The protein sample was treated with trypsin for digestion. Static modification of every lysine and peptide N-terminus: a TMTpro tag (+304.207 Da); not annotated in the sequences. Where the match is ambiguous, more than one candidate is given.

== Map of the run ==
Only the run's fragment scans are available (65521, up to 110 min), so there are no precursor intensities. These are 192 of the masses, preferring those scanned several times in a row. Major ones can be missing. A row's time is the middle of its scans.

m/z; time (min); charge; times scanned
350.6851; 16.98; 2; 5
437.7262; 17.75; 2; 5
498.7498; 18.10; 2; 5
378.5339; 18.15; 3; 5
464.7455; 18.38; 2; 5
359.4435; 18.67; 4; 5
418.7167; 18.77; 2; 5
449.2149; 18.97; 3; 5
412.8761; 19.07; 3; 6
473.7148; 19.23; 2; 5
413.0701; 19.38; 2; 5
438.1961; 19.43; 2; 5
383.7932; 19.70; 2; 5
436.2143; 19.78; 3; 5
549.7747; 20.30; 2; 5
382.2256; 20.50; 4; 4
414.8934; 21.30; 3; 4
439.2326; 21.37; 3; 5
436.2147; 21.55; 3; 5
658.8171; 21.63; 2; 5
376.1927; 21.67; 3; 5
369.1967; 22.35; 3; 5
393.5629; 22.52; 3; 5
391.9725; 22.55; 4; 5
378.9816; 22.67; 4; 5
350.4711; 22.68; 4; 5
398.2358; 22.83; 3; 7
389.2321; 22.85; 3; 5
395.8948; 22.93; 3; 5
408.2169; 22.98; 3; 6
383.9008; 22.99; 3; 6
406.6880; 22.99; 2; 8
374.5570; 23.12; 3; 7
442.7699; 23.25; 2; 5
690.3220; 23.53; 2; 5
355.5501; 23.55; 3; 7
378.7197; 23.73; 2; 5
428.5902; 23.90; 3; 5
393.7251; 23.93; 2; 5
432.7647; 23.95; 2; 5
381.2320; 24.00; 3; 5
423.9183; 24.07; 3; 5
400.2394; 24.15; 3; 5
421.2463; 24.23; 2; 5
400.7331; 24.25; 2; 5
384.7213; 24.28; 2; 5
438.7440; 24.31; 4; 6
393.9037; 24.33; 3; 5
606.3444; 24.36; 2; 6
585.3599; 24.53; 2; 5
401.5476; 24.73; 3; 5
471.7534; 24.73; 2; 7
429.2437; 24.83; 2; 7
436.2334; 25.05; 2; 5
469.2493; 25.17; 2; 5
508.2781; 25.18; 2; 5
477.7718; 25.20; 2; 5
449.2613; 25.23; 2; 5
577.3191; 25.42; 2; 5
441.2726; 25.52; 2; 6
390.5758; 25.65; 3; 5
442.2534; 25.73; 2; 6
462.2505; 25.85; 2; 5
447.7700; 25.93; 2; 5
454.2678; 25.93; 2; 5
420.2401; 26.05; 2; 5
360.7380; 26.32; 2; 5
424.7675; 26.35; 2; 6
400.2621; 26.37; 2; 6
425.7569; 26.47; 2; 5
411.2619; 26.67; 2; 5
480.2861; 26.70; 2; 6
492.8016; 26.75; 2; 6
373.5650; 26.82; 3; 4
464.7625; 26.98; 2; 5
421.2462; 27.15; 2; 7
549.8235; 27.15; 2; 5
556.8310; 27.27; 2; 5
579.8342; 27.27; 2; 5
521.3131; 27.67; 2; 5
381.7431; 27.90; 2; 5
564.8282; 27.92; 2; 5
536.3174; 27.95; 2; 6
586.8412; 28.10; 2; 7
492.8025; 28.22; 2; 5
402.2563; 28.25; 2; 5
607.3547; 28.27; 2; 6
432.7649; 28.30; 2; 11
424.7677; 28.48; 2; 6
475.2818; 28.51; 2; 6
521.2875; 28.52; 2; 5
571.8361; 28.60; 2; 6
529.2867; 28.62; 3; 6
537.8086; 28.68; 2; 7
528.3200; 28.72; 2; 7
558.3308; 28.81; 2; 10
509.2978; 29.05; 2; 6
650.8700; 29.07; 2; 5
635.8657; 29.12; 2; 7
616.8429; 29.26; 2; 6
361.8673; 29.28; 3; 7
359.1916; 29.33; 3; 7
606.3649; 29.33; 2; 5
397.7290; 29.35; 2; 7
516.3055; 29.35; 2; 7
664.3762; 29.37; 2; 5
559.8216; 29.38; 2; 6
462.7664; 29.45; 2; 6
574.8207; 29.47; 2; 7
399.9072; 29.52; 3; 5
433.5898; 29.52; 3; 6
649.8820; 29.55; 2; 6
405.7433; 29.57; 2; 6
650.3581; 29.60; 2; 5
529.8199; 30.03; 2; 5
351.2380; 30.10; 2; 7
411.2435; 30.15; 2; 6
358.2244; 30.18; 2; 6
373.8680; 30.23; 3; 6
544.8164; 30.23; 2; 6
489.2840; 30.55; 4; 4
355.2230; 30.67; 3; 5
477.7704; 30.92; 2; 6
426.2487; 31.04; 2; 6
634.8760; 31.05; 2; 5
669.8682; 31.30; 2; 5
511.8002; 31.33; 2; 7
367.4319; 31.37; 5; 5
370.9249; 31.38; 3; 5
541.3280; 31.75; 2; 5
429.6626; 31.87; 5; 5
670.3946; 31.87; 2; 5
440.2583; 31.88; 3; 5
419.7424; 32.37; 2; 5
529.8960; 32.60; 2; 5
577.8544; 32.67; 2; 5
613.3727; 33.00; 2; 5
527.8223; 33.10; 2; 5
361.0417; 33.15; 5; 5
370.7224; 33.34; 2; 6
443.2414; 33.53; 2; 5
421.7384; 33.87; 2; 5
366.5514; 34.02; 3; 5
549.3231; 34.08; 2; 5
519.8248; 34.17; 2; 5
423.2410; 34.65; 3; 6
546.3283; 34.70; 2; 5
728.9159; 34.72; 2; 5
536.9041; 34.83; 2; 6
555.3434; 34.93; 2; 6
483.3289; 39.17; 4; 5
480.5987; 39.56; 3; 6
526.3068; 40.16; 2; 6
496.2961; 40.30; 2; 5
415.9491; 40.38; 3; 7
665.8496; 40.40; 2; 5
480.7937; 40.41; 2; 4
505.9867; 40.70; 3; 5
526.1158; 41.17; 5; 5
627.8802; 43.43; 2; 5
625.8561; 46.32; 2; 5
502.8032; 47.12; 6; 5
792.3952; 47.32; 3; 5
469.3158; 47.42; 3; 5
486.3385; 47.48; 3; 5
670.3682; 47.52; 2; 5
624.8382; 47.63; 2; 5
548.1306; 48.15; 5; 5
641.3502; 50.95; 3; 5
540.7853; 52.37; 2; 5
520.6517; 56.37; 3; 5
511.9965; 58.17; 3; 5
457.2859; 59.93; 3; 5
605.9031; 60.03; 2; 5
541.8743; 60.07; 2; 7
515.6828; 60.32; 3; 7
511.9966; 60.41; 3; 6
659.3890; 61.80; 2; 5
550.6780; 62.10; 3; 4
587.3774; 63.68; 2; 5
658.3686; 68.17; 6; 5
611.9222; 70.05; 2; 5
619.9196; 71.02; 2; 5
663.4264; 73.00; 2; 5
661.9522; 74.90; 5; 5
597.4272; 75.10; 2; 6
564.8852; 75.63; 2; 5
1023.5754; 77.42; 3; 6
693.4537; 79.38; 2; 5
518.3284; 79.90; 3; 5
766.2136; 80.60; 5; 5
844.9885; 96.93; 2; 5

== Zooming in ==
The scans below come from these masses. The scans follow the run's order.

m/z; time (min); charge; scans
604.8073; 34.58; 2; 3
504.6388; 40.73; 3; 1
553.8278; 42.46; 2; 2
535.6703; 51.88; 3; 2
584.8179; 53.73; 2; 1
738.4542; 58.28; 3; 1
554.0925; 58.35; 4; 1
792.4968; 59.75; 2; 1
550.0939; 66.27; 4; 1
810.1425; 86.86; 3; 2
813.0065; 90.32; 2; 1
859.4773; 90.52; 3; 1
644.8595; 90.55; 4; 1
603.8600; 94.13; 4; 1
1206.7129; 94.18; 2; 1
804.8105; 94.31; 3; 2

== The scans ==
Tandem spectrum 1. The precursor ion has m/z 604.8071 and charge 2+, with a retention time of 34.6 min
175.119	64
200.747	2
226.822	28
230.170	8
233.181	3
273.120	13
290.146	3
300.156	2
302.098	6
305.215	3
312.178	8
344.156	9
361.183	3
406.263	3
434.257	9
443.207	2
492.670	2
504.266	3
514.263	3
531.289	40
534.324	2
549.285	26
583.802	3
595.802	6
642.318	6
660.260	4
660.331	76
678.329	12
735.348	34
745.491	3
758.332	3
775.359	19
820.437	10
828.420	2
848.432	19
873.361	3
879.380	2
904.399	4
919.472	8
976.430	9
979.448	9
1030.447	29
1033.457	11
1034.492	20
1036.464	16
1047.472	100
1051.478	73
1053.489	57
Fragment annotation:
175.119	y_1
273.120	y_2-17
290.146	y_2
300.156	int(EGL)
302.098	int(DEG)
305.215	cleaved tag
344.156	y_3-17
361.183	y_3
406.263	a_1
434.257	b_1
514.263	y_5-17
531.289	y_5
549.285	b_2
595.802	precursor-18^2+
642.318	y_6-18
660.331	y_6
678.329	b_3
735.348	b_4
758.332	y_7-17
775.359	y_7
820.437	a_5
848.432	b_5
919.472	b_6
1034.492	b_7
Proposed peptide: EDEGLADR
Confidence: very strong, 99%

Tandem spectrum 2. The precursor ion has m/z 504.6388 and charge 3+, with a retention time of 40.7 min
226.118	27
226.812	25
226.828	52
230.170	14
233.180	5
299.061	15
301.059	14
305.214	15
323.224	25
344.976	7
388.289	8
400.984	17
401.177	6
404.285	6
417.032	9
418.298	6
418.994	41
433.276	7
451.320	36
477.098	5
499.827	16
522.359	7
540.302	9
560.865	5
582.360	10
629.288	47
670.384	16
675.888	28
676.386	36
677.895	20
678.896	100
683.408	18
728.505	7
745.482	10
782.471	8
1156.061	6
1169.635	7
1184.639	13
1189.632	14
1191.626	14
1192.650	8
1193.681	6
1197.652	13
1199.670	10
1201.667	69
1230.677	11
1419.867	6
Fragment annotation: none
Proposed peptide: no confident match

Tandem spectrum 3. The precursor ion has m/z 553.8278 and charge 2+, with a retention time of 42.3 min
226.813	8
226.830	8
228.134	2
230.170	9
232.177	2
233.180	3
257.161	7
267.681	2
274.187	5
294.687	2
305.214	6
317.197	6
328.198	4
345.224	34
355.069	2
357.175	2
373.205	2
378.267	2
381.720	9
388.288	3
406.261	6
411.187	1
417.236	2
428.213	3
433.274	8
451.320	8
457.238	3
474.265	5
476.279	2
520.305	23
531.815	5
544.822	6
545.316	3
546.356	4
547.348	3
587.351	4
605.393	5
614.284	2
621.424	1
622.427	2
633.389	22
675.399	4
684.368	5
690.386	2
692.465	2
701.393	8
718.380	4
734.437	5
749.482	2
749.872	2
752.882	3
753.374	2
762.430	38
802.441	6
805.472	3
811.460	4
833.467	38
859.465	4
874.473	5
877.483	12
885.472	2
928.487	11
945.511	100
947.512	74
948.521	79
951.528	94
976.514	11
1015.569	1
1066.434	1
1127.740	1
Fragment annotation:
257.161	y_2-17
274.187	y_2
305.214	cleaved tag
328.198	y_3-17
345.224	y_3
357.175	int(NLE)
378.267	a_1
406.261	b_1
428.213	int(NLEA)
457.238	y_4-17
474.265	y_4
520.305	b_2
544.822	precursor-18^2+
545.316	precursor-17^2+
587.351	y_5
605.393	a_3
633.389	b_3
684.368	y_6-17
701.393	y_6
734.437	a_4
762.430	b_4
805.472	a_5
833.467	b_5
Proposed peptide: TNLEAVR
Confidence: very strong, 99%

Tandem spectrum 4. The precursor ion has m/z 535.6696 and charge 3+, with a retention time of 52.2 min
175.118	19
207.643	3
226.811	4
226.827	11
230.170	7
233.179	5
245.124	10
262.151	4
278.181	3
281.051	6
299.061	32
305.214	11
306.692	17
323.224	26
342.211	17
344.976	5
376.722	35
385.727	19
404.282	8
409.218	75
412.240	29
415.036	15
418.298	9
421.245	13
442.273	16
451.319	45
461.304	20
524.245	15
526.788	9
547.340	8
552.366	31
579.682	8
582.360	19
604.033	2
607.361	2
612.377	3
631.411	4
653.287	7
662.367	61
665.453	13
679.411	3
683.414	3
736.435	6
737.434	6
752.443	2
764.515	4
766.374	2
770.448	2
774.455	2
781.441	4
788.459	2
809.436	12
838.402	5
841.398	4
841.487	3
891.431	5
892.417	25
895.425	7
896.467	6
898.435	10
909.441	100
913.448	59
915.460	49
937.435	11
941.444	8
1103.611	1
Fragment annotation:
278.181	b_2^2+
305.214	cleaved tag
306.692	b_3^2+
342.211	b_4^2+
376.722	b_5-18^2+
385.727	b_5^2+
412.240	b_6-18^2+
421.245	b_6^2+
442.273	b_1
451.319	y_1
552.366	y_2
612.377	b_3
665.453	y_3
683.414	b_4
752.443	b_5-18
764.515	y_4
770.448	b_5
841.487	b_6
Proposed peptide: HLGASAVITK
Confidence: very strong, 99%

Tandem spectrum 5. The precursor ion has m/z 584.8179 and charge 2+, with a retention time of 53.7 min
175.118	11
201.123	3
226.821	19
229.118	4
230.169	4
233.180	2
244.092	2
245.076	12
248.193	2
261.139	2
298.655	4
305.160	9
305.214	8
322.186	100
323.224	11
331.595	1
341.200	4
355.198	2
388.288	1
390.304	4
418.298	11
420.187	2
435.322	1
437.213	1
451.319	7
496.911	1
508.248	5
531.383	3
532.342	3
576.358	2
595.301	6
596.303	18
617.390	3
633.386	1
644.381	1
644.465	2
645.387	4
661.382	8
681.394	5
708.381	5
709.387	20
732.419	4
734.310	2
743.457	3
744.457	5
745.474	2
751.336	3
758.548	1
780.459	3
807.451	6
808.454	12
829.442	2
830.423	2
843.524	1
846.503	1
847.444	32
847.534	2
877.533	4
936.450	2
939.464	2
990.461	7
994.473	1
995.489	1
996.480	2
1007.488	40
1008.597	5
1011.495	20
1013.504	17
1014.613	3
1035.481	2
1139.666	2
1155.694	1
Fragment annotation:
175.118	y_1
305.160	y_2-17
305.214	cleaved tag
322.186	y_2
390.304	a_1
418.298	b_1
420.187	y_3-17
437.213	y_3
508.248	y_4
532.342	b_2
633.386	a_3
661.382	b_3
732.419	b_4
734.310	y_6-17
751.336	y_6
829.442	b_5-18
830.423	b_5-17
847.444	b_5
Proposed peptide: LNEADFR
Confidence: very strong, 99%

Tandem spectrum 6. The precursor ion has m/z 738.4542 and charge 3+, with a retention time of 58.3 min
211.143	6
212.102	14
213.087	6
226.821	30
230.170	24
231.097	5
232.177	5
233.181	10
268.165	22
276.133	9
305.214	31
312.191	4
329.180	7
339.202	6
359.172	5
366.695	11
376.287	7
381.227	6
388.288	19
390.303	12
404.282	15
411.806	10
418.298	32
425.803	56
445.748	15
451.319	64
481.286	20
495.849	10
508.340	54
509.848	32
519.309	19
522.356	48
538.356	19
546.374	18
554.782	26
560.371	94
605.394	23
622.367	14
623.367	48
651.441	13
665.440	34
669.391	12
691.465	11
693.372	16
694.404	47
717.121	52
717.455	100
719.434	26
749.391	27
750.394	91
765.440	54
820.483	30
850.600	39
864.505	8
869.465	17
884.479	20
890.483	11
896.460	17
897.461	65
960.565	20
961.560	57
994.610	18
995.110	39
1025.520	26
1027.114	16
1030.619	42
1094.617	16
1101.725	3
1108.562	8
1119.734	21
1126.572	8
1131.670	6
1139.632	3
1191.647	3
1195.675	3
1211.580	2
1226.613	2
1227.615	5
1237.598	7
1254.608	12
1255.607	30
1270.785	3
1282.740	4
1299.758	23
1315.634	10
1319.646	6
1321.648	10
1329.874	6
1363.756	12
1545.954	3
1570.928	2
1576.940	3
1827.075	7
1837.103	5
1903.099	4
Fragment annotation:
305.214	cleaved tag
312.191	int(TPL)
329.180	int(LTN)
390.303	a_1
418.298	b_1
425.803	b_2^2+
451.319	y_1
509.848	b_4^2+
522.356	y_2
560.371	b_5^2+
605.394	y_3-64
665.440	b_7^2+
669.391	y_3
717.121	precursor-64^3+
717.455	precursor-64^3+ isotope
719.434	y_4-64
820.483	y_5-64
850.600	b_2
884.479	y_5
1030.619	y_7-64
1094.617	y_7
1101.725	b_5-18
1119.734	b_5
1131.670	y_8-64
1195.675	y_8
1299.758	y_10-64
1329.874	b_7
1363.756	y_10
Proposed peptide: LKPATPLTNM[Oxidation]AK
Confidence: very strong, 99%

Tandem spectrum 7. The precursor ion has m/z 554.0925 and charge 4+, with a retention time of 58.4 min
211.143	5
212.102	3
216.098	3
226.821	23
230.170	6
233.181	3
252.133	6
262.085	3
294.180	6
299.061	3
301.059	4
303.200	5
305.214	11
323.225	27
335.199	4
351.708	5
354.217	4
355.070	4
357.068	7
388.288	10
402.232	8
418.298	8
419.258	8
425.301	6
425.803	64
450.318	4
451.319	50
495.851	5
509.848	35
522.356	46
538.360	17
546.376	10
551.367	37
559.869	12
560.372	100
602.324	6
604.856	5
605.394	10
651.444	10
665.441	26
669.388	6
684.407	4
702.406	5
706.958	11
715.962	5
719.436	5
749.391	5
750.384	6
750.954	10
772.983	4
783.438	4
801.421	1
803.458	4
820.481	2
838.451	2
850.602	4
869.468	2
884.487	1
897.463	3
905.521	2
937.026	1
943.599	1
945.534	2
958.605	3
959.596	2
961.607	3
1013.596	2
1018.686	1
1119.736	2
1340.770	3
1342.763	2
Same neutral mass as scan 6, at another charge and at about the same time. Shared peaks include that scan's b_4^2+, b_5, b_5^2+, b_7^2+, y_1, y_2, y_3 and y_5.
Fragment annotation:
211.143	int(PL)
216.098	int(TN)
262.085	int(NM[Oxidation])
303.200	y_3-64^2+
305.214	cleaved tag
335.199	y_3^2+
418.298	b_1
425.803	b_2^2+
451.319	y_1
509.848	b_4^2+
522.356	y_2
551.367	b_5-18^2+
560.372	b_5^2+
605.394	y_3-64
665.441	b_7^2+
669.388	y_3
706.958	b_8-18^2+
715.962	b_8^2+
719.436	y_4-64
772.983	b_9^2+
783.438	y_4
820.481	y_5-64
850.602	b_2
884.487	y_5
1018.686	b_4
1119.736	b_5
Proposed peptide: LKPATPLTNM[Oxidation]AK
Confidence: very strong, 99%

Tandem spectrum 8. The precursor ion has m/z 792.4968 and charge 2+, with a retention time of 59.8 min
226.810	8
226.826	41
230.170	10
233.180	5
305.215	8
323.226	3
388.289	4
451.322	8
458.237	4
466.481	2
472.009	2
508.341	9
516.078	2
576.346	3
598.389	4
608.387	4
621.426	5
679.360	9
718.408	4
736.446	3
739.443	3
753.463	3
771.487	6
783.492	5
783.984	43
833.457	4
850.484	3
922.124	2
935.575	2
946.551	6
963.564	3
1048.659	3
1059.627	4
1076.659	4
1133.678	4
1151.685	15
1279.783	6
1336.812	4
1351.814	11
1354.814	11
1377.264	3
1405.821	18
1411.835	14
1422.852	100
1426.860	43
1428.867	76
Fragment annotation:
305.215	cleaved tag
451.322	y_1
508.341	y_2
608.387	b_2
621.426	y_3
736.446	b_3
783.492	precursor-18^2+
783.984	precursor-17^2+
833.457	b_4-17
850.484	b_4
935.575	a_5
946.551	b_5-17
963.564	b_5
1048.659	a_6
1059.627	b_6-17
1076.659	b_6
1133.678	b_7
Proposed peptide: FRQNLLGK
Confidence: very strong, 99%

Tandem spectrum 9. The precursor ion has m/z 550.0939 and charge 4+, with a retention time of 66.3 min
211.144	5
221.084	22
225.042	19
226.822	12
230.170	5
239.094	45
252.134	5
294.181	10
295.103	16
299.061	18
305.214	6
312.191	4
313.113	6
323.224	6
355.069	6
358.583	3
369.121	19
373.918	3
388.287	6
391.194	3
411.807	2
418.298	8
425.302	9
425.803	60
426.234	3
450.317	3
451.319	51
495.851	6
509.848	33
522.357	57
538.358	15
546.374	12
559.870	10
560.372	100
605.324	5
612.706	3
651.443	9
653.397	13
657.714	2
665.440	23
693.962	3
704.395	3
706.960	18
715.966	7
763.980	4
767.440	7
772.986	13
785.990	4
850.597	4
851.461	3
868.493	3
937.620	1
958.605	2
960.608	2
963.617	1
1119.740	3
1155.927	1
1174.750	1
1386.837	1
Compared with scan 6, the neutral mass is about 15.99 Da lighter. Recurring here: that scan's b_2, b_2^2+, b_4^2+, b_5, b_5^2+, b_7^2+, y_1 and y_2. Moved by the same mass: scan 6's y_3 to 653.397, y_5 to 868.493.
Fragment annotation:
211.144	int(PL)
294.181	int(TPL-18)
305.214	cleaved tag
312.191	int(TPL)
418.298	b_1
425.803	b_2^2+
426.234	y_5-17^2+
451.319	y_1
509.848	b_4^2+
522.357	y_2
560.372	b_5^2+
653.397	y_3
665.440	b_7^2+
706.960	b_8-18^2+
715.966	b_8^2+
763.980	b_9-18^2+
767.440	y_4
772.986	b_9^2+
850.597	b_2
851.461	y_5-17
868.493	y_5
1119.740	b_5
Proposed peptide: LKPATPLTNMAK
Confidence: very strong, 99%

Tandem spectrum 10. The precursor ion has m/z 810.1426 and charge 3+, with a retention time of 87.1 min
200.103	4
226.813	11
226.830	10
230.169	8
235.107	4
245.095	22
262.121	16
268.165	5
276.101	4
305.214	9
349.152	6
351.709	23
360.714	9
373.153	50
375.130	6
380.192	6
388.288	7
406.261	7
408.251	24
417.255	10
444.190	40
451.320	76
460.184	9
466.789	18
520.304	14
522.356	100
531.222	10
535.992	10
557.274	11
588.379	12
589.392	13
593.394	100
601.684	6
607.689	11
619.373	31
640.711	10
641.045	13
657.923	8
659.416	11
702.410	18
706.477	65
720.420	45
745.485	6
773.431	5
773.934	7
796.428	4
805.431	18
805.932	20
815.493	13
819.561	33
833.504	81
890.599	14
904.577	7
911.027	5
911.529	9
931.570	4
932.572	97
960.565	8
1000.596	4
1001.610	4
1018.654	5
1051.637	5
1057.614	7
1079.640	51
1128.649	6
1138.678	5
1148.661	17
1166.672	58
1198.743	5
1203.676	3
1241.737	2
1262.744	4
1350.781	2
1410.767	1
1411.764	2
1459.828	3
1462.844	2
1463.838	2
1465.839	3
Fragment annotation:
200.103	int(QA)
235.107	int(FS)
245.095	int(PM[Oxidation])
276.101	int(M[Oxidation]Q)
305.214	cleaved tag
373.153	int(PM[Oxidation]Q)
406.261	b_1
444.190	int(PM[Oxidation]QA)
451.320	y_1
460.184	int(SPM[Oxidation]Q)
520.304	b_2
522.356	y_2
557.274	int(PM[Oxidation]QAL)
593.394	y_3
619.373	b_3
702.410	b_4-18
706.477	y_4
720.420	b_4
815.493	b_5-18
819.561	y_5
833.504	b_5
890.599	y_6
904.577	a_6
932.572	b_6
1018.654	y_7
1079.640	b_7
1138.678	a_8
1148.661	b_8-18
1166.672	b_8
1198.743	y_9-64
1262.744	y_9
1410.767	b_10
1411.764	b_10 isotope
Proposed peptide: TNVTLVFSPM[Oxidation]QALLAAK
Confidence: very strong, 99%
Likely co-fragmented peptide: IIVDKHYQTNVPGIYAIGDVIAGPMLAHK/5 at m/z 810.07, with y_2 588.379, y_3 659.416, y_6 1000.596, y_7 1057.614, y_8 1128.649, y_9 1241.737

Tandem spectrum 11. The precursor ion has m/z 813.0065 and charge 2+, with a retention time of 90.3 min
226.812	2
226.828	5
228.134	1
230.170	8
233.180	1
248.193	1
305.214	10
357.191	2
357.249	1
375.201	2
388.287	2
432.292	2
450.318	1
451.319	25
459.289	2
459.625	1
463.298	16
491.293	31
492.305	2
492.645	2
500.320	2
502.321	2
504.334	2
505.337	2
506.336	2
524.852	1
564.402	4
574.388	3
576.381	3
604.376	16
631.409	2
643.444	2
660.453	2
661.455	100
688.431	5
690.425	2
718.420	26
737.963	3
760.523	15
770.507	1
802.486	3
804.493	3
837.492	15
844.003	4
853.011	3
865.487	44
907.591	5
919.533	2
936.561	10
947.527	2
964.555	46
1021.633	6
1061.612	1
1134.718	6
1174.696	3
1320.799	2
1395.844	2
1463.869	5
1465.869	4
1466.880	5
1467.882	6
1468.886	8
Fragment annotation:
228.134	int(LN)
305.214	cleaved tag
375.201	int(LNF)
451.319	y_1
463.298	a_1
491.293	b_1
564.402	y_2
576.381	a_2
604.376	b_2
643.444	y_3-18
661.455	y_3
690.425	a_3
718.420	b_3
760.523	y_4
804.493	precursor-17^2+
837.492	a_4
865.487	b_4
907.591	y_5
936.561	a_5
947.527	b_5-17
964.555	b_5
1021.633	y_6
1061.612	b_6
1134.718	y_7
1174.696	b_7
Proposed peptide: WLNFVPLK
Confidence: very strong, 99%

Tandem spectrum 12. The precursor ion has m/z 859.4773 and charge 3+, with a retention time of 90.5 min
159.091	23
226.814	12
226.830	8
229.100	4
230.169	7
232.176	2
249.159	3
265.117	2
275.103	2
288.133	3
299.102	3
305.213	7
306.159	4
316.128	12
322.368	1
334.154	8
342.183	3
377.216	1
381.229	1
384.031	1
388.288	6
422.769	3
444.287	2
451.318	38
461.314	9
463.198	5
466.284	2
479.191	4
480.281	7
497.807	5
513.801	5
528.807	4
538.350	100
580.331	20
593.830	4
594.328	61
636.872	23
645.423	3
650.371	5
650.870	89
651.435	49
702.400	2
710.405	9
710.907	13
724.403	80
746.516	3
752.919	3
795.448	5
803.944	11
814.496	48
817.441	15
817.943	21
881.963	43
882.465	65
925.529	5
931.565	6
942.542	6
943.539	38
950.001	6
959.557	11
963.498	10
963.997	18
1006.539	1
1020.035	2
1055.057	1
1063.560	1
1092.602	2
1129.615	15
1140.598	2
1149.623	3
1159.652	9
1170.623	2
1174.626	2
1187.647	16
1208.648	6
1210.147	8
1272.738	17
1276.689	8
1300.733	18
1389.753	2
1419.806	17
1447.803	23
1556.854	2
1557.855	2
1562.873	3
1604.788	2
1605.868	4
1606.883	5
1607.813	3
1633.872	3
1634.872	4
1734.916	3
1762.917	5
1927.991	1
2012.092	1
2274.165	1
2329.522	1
Fragment annotation:
159.091	imm W
229.100	int(PM)
288.133	int(WE-28)
305.213	cleaved tag
306.159	int(FW-28)
316.128	int(WE)
334.154	int(FW)
342.183	int(PML)
451.318	y_1
461.314	b_1
463.198	int(FWE)
479.191	int(WEY)
480.281	b_7^2+
528.807	b_8^2+
538.350	y_2
594.328	b_9^2+
650.870	b_10^2+
651.435	y_3
724.403	b_11^2+
814.496	y_4
817.441	b_12^2+
817.943	b_12^2+ isotope
881.963	b_13^2+
882.465	b_13^2+ isotope
925.529	y_5-18
931.565	a_7
943.539	y_5
959.557	b_7
963.498	b_14^2+
963.997	b_14^2+ isotope
1020.035	b_15^2+
1063.560	b_16^2+
1129.615	y_6
1159.652	a_9
1170.623	b_9-17
1187.647	b_9
1272.738	a_10
1276.689	y_7
1300.733	b_10
1419.806	a_11
1447.803	b_11
1633.872	b_12
1634.872	b_12 isotope
1734.916	a_13
1762.917	b_13
Proposed peptide: RPGTGVSPMLFWEYLSK
Confidence: very strong, 99%

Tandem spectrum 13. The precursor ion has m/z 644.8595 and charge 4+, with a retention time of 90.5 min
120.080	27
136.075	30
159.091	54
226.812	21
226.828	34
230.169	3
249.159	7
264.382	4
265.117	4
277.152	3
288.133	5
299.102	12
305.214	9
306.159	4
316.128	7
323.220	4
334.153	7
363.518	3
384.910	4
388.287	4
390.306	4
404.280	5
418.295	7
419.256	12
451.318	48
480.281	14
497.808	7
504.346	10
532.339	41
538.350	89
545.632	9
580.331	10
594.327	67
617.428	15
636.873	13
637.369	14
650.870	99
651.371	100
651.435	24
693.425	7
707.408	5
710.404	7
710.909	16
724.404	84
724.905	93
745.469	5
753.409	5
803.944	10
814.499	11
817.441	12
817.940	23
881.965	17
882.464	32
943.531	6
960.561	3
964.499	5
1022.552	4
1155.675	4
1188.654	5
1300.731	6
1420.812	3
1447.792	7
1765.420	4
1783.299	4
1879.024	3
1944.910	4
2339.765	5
The same neutral mass as scan 12, in a different charge state and at about the same time. Shared peaks include scan 12's b_11^2+, b_12^2+, b_13^2+, y_1, y_2, y_3, y_4 and y_5.
Fragment annotation:
120.080	imm F
136.075	imm Y
159.091	imm W
249.159	int(YL-28)
277.152	int(YL)
288.133	int(WE-28)
305.214	cleaved tag
306.159	int(FW-28)
316.128	int(WE)
334.153	int(FW)
451.318	y_1
480.281	b_7^2+
538.350	y_2
594.327	b_9^2+
650.870	b_10^2+
651.371	b_10^2+ isotope
651.435	y_3
724.404	b_11^2+
724.905	b_11^2+ isotope
814.499	y_4
817.441	b_12^2+
817.940	b_12^2+ isotope
881.965	b_13^2+
882.464	b_13^2+ isotope
943.531	y_5
1300.731	b_10
1447.792	b_11
Proposed peptide: RPGTGVSPMLFWEYLSK
Confidence: very strong, 99%

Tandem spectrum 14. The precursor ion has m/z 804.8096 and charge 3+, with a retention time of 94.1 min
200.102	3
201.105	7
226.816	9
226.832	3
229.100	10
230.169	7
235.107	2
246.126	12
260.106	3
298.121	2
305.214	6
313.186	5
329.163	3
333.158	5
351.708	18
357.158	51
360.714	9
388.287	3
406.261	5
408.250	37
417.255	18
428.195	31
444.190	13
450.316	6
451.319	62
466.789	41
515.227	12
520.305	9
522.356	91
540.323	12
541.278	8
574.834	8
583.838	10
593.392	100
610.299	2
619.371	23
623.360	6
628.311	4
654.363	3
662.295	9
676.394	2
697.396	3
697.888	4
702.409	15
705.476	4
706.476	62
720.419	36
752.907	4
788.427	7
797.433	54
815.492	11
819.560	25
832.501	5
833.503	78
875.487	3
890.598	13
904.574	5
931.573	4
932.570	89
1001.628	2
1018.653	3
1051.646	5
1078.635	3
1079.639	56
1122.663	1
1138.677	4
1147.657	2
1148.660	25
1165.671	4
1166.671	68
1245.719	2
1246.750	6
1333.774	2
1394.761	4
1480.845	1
Against scan 10, this peptide measures about 16.00 Da lighter. The peaks in common include scan 10's b_8, y_1, y_2, y_3, y_4, y_5, y_6 and y_7. Shifted by that mass: that scan's b_10 to 1394.761, y_9 to 1246.750.
Fragment annotation:
200.102	int(QA)
201.105	int(PM-28)
229.100	int(PM)
235.107	int(FS)
260.106	int(MQ)
305.214	cleaved tag
313.186	int(QAL)
357.158	int(PMQ)
406.261	b_1
428.195	int(PMQA)
444.190	int(SPMQ)
451.319	y_1
520.305	b_2
522.356	y_2
541.278	int(PMQAL)
593.392	y_3
619.371	b_3
654.363	int(PMQALL)
702.409	b_4-18
706.476	y_4
720.419	b_4
815.492	b_5-18
819.560	y_5
833.503	b_5
890.598	y_6
904.574	a_6
932.570	b_6
1001.628	y_7-17
1018.653	y_7
1051.646	a_7
1079.639	b_7
1138.677	a_8
1148.660	b_8-18
1166.671	b_8
1245.719	b_9-18
1246.750	y_9
1333.774	y_10
1394.761	b_10
1480.845	y_11
Proposed peptide: TNVTLVFSPMQALLAAK
Confidence: very strong, 99%

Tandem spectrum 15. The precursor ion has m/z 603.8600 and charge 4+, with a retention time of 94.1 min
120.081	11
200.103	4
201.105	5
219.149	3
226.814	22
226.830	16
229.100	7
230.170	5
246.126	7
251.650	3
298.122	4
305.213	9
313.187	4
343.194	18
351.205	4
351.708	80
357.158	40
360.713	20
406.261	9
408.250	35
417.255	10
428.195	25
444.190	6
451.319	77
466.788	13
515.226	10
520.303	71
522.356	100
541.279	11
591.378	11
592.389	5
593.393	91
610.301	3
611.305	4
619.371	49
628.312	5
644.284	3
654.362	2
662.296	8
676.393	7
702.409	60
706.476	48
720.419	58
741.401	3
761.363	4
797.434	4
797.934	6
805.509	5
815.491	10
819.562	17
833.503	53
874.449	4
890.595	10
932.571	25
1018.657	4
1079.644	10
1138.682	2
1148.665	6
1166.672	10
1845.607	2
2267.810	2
Same neutral mass as scan 14, in a different charge state and at about the same time. The peaks in common include that scan's b_8, y_1, y_2, y_3, y_4, y_5, y_6 and y_7.
Fragment annotation:
120.081	imm F
200.103	int(QA)
201.105	int(PM-28)
229.100	int(PM)
305.213	cleaved tag
313.187	int(QAL)
357.158	int(PMQ)
406.261	b_1
428.195	int(PMQA)
444.190	int(SPMQ)
451.319	y_1
520.303	b_2
522.356	y_2
541.279	int(PMQAL)
591.378	a_3
593.393	y_3
619.371	b_3
654.362	int(PMQALL)
702.409	b_4-18
706.476	y_4
720.419	b_4
805.509	a_5
815.491	b_5-18
819.562	y_5
833.503	b_5
890.595	y_6
932.571	b_6
1018.657	y_7
1079.644	b_7
1138.682	a_8
1148.665	b_8-18
1166.672	b_8
Proposed peptide: TNVTLVFSPMQALLAAK
Confidence: very strong, 99%

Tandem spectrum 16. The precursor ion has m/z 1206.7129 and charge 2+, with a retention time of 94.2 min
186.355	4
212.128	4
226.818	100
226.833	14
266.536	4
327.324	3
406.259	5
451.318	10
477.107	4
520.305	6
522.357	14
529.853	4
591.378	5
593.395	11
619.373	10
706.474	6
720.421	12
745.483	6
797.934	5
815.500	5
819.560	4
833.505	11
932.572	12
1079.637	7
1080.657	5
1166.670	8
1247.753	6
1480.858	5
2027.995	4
Same neutral mass as scan 15, in a different charge state and at about the same time. Recurring here: scan 15's b_6, b_7, b_8, y_1, y_2, y_3, y_4 and y_5.
Fragment annotation:
406.259	b_1
451.318	y_1
520.305	b_2
522.357	y_2
591.378	a_3
593.395	y_3
619.373	b_3
706.474	y_4
720.421	b_4
815.500	b_5-18
819.560	y_5
833.505	b_5
932.572	b_6
1079.637	b_7
1166.670	b_8
1480.858	y_11
Proposed peptide: TNVTLVFSPMQALLAAK
Confidence: very strong, 99%

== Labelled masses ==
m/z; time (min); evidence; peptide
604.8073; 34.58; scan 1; EDEGLADR
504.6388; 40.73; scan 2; not assigned
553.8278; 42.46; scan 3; TNLEAVR
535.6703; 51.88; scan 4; HLGASAVITK
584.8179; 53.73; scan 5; LNEADFR
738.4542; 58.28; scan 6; LKPATPLTNM[Oxidation]AK
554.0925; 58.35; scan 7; LKPATPLTNM[Oxidation]AK
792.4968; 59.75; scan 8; FRQNLLGK
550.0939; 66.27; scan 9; LKPATPLTNMAK
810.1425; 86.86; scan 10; TNVTLVFSPM[Oxidation]QALLAAK
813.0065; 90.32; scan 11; WLNFVPLK
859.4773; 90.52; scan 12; RPGTGVSPMLFWEYLSK
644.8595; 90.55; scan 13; RPGTGVSPMLFWEYLSK
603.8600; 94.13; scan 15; TNVTLVFSPMQALLAAK
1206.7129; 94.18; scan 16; TNVTLVFSPMQALLAAK
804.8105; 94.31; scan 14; TNVTLVFSPMQALLAAK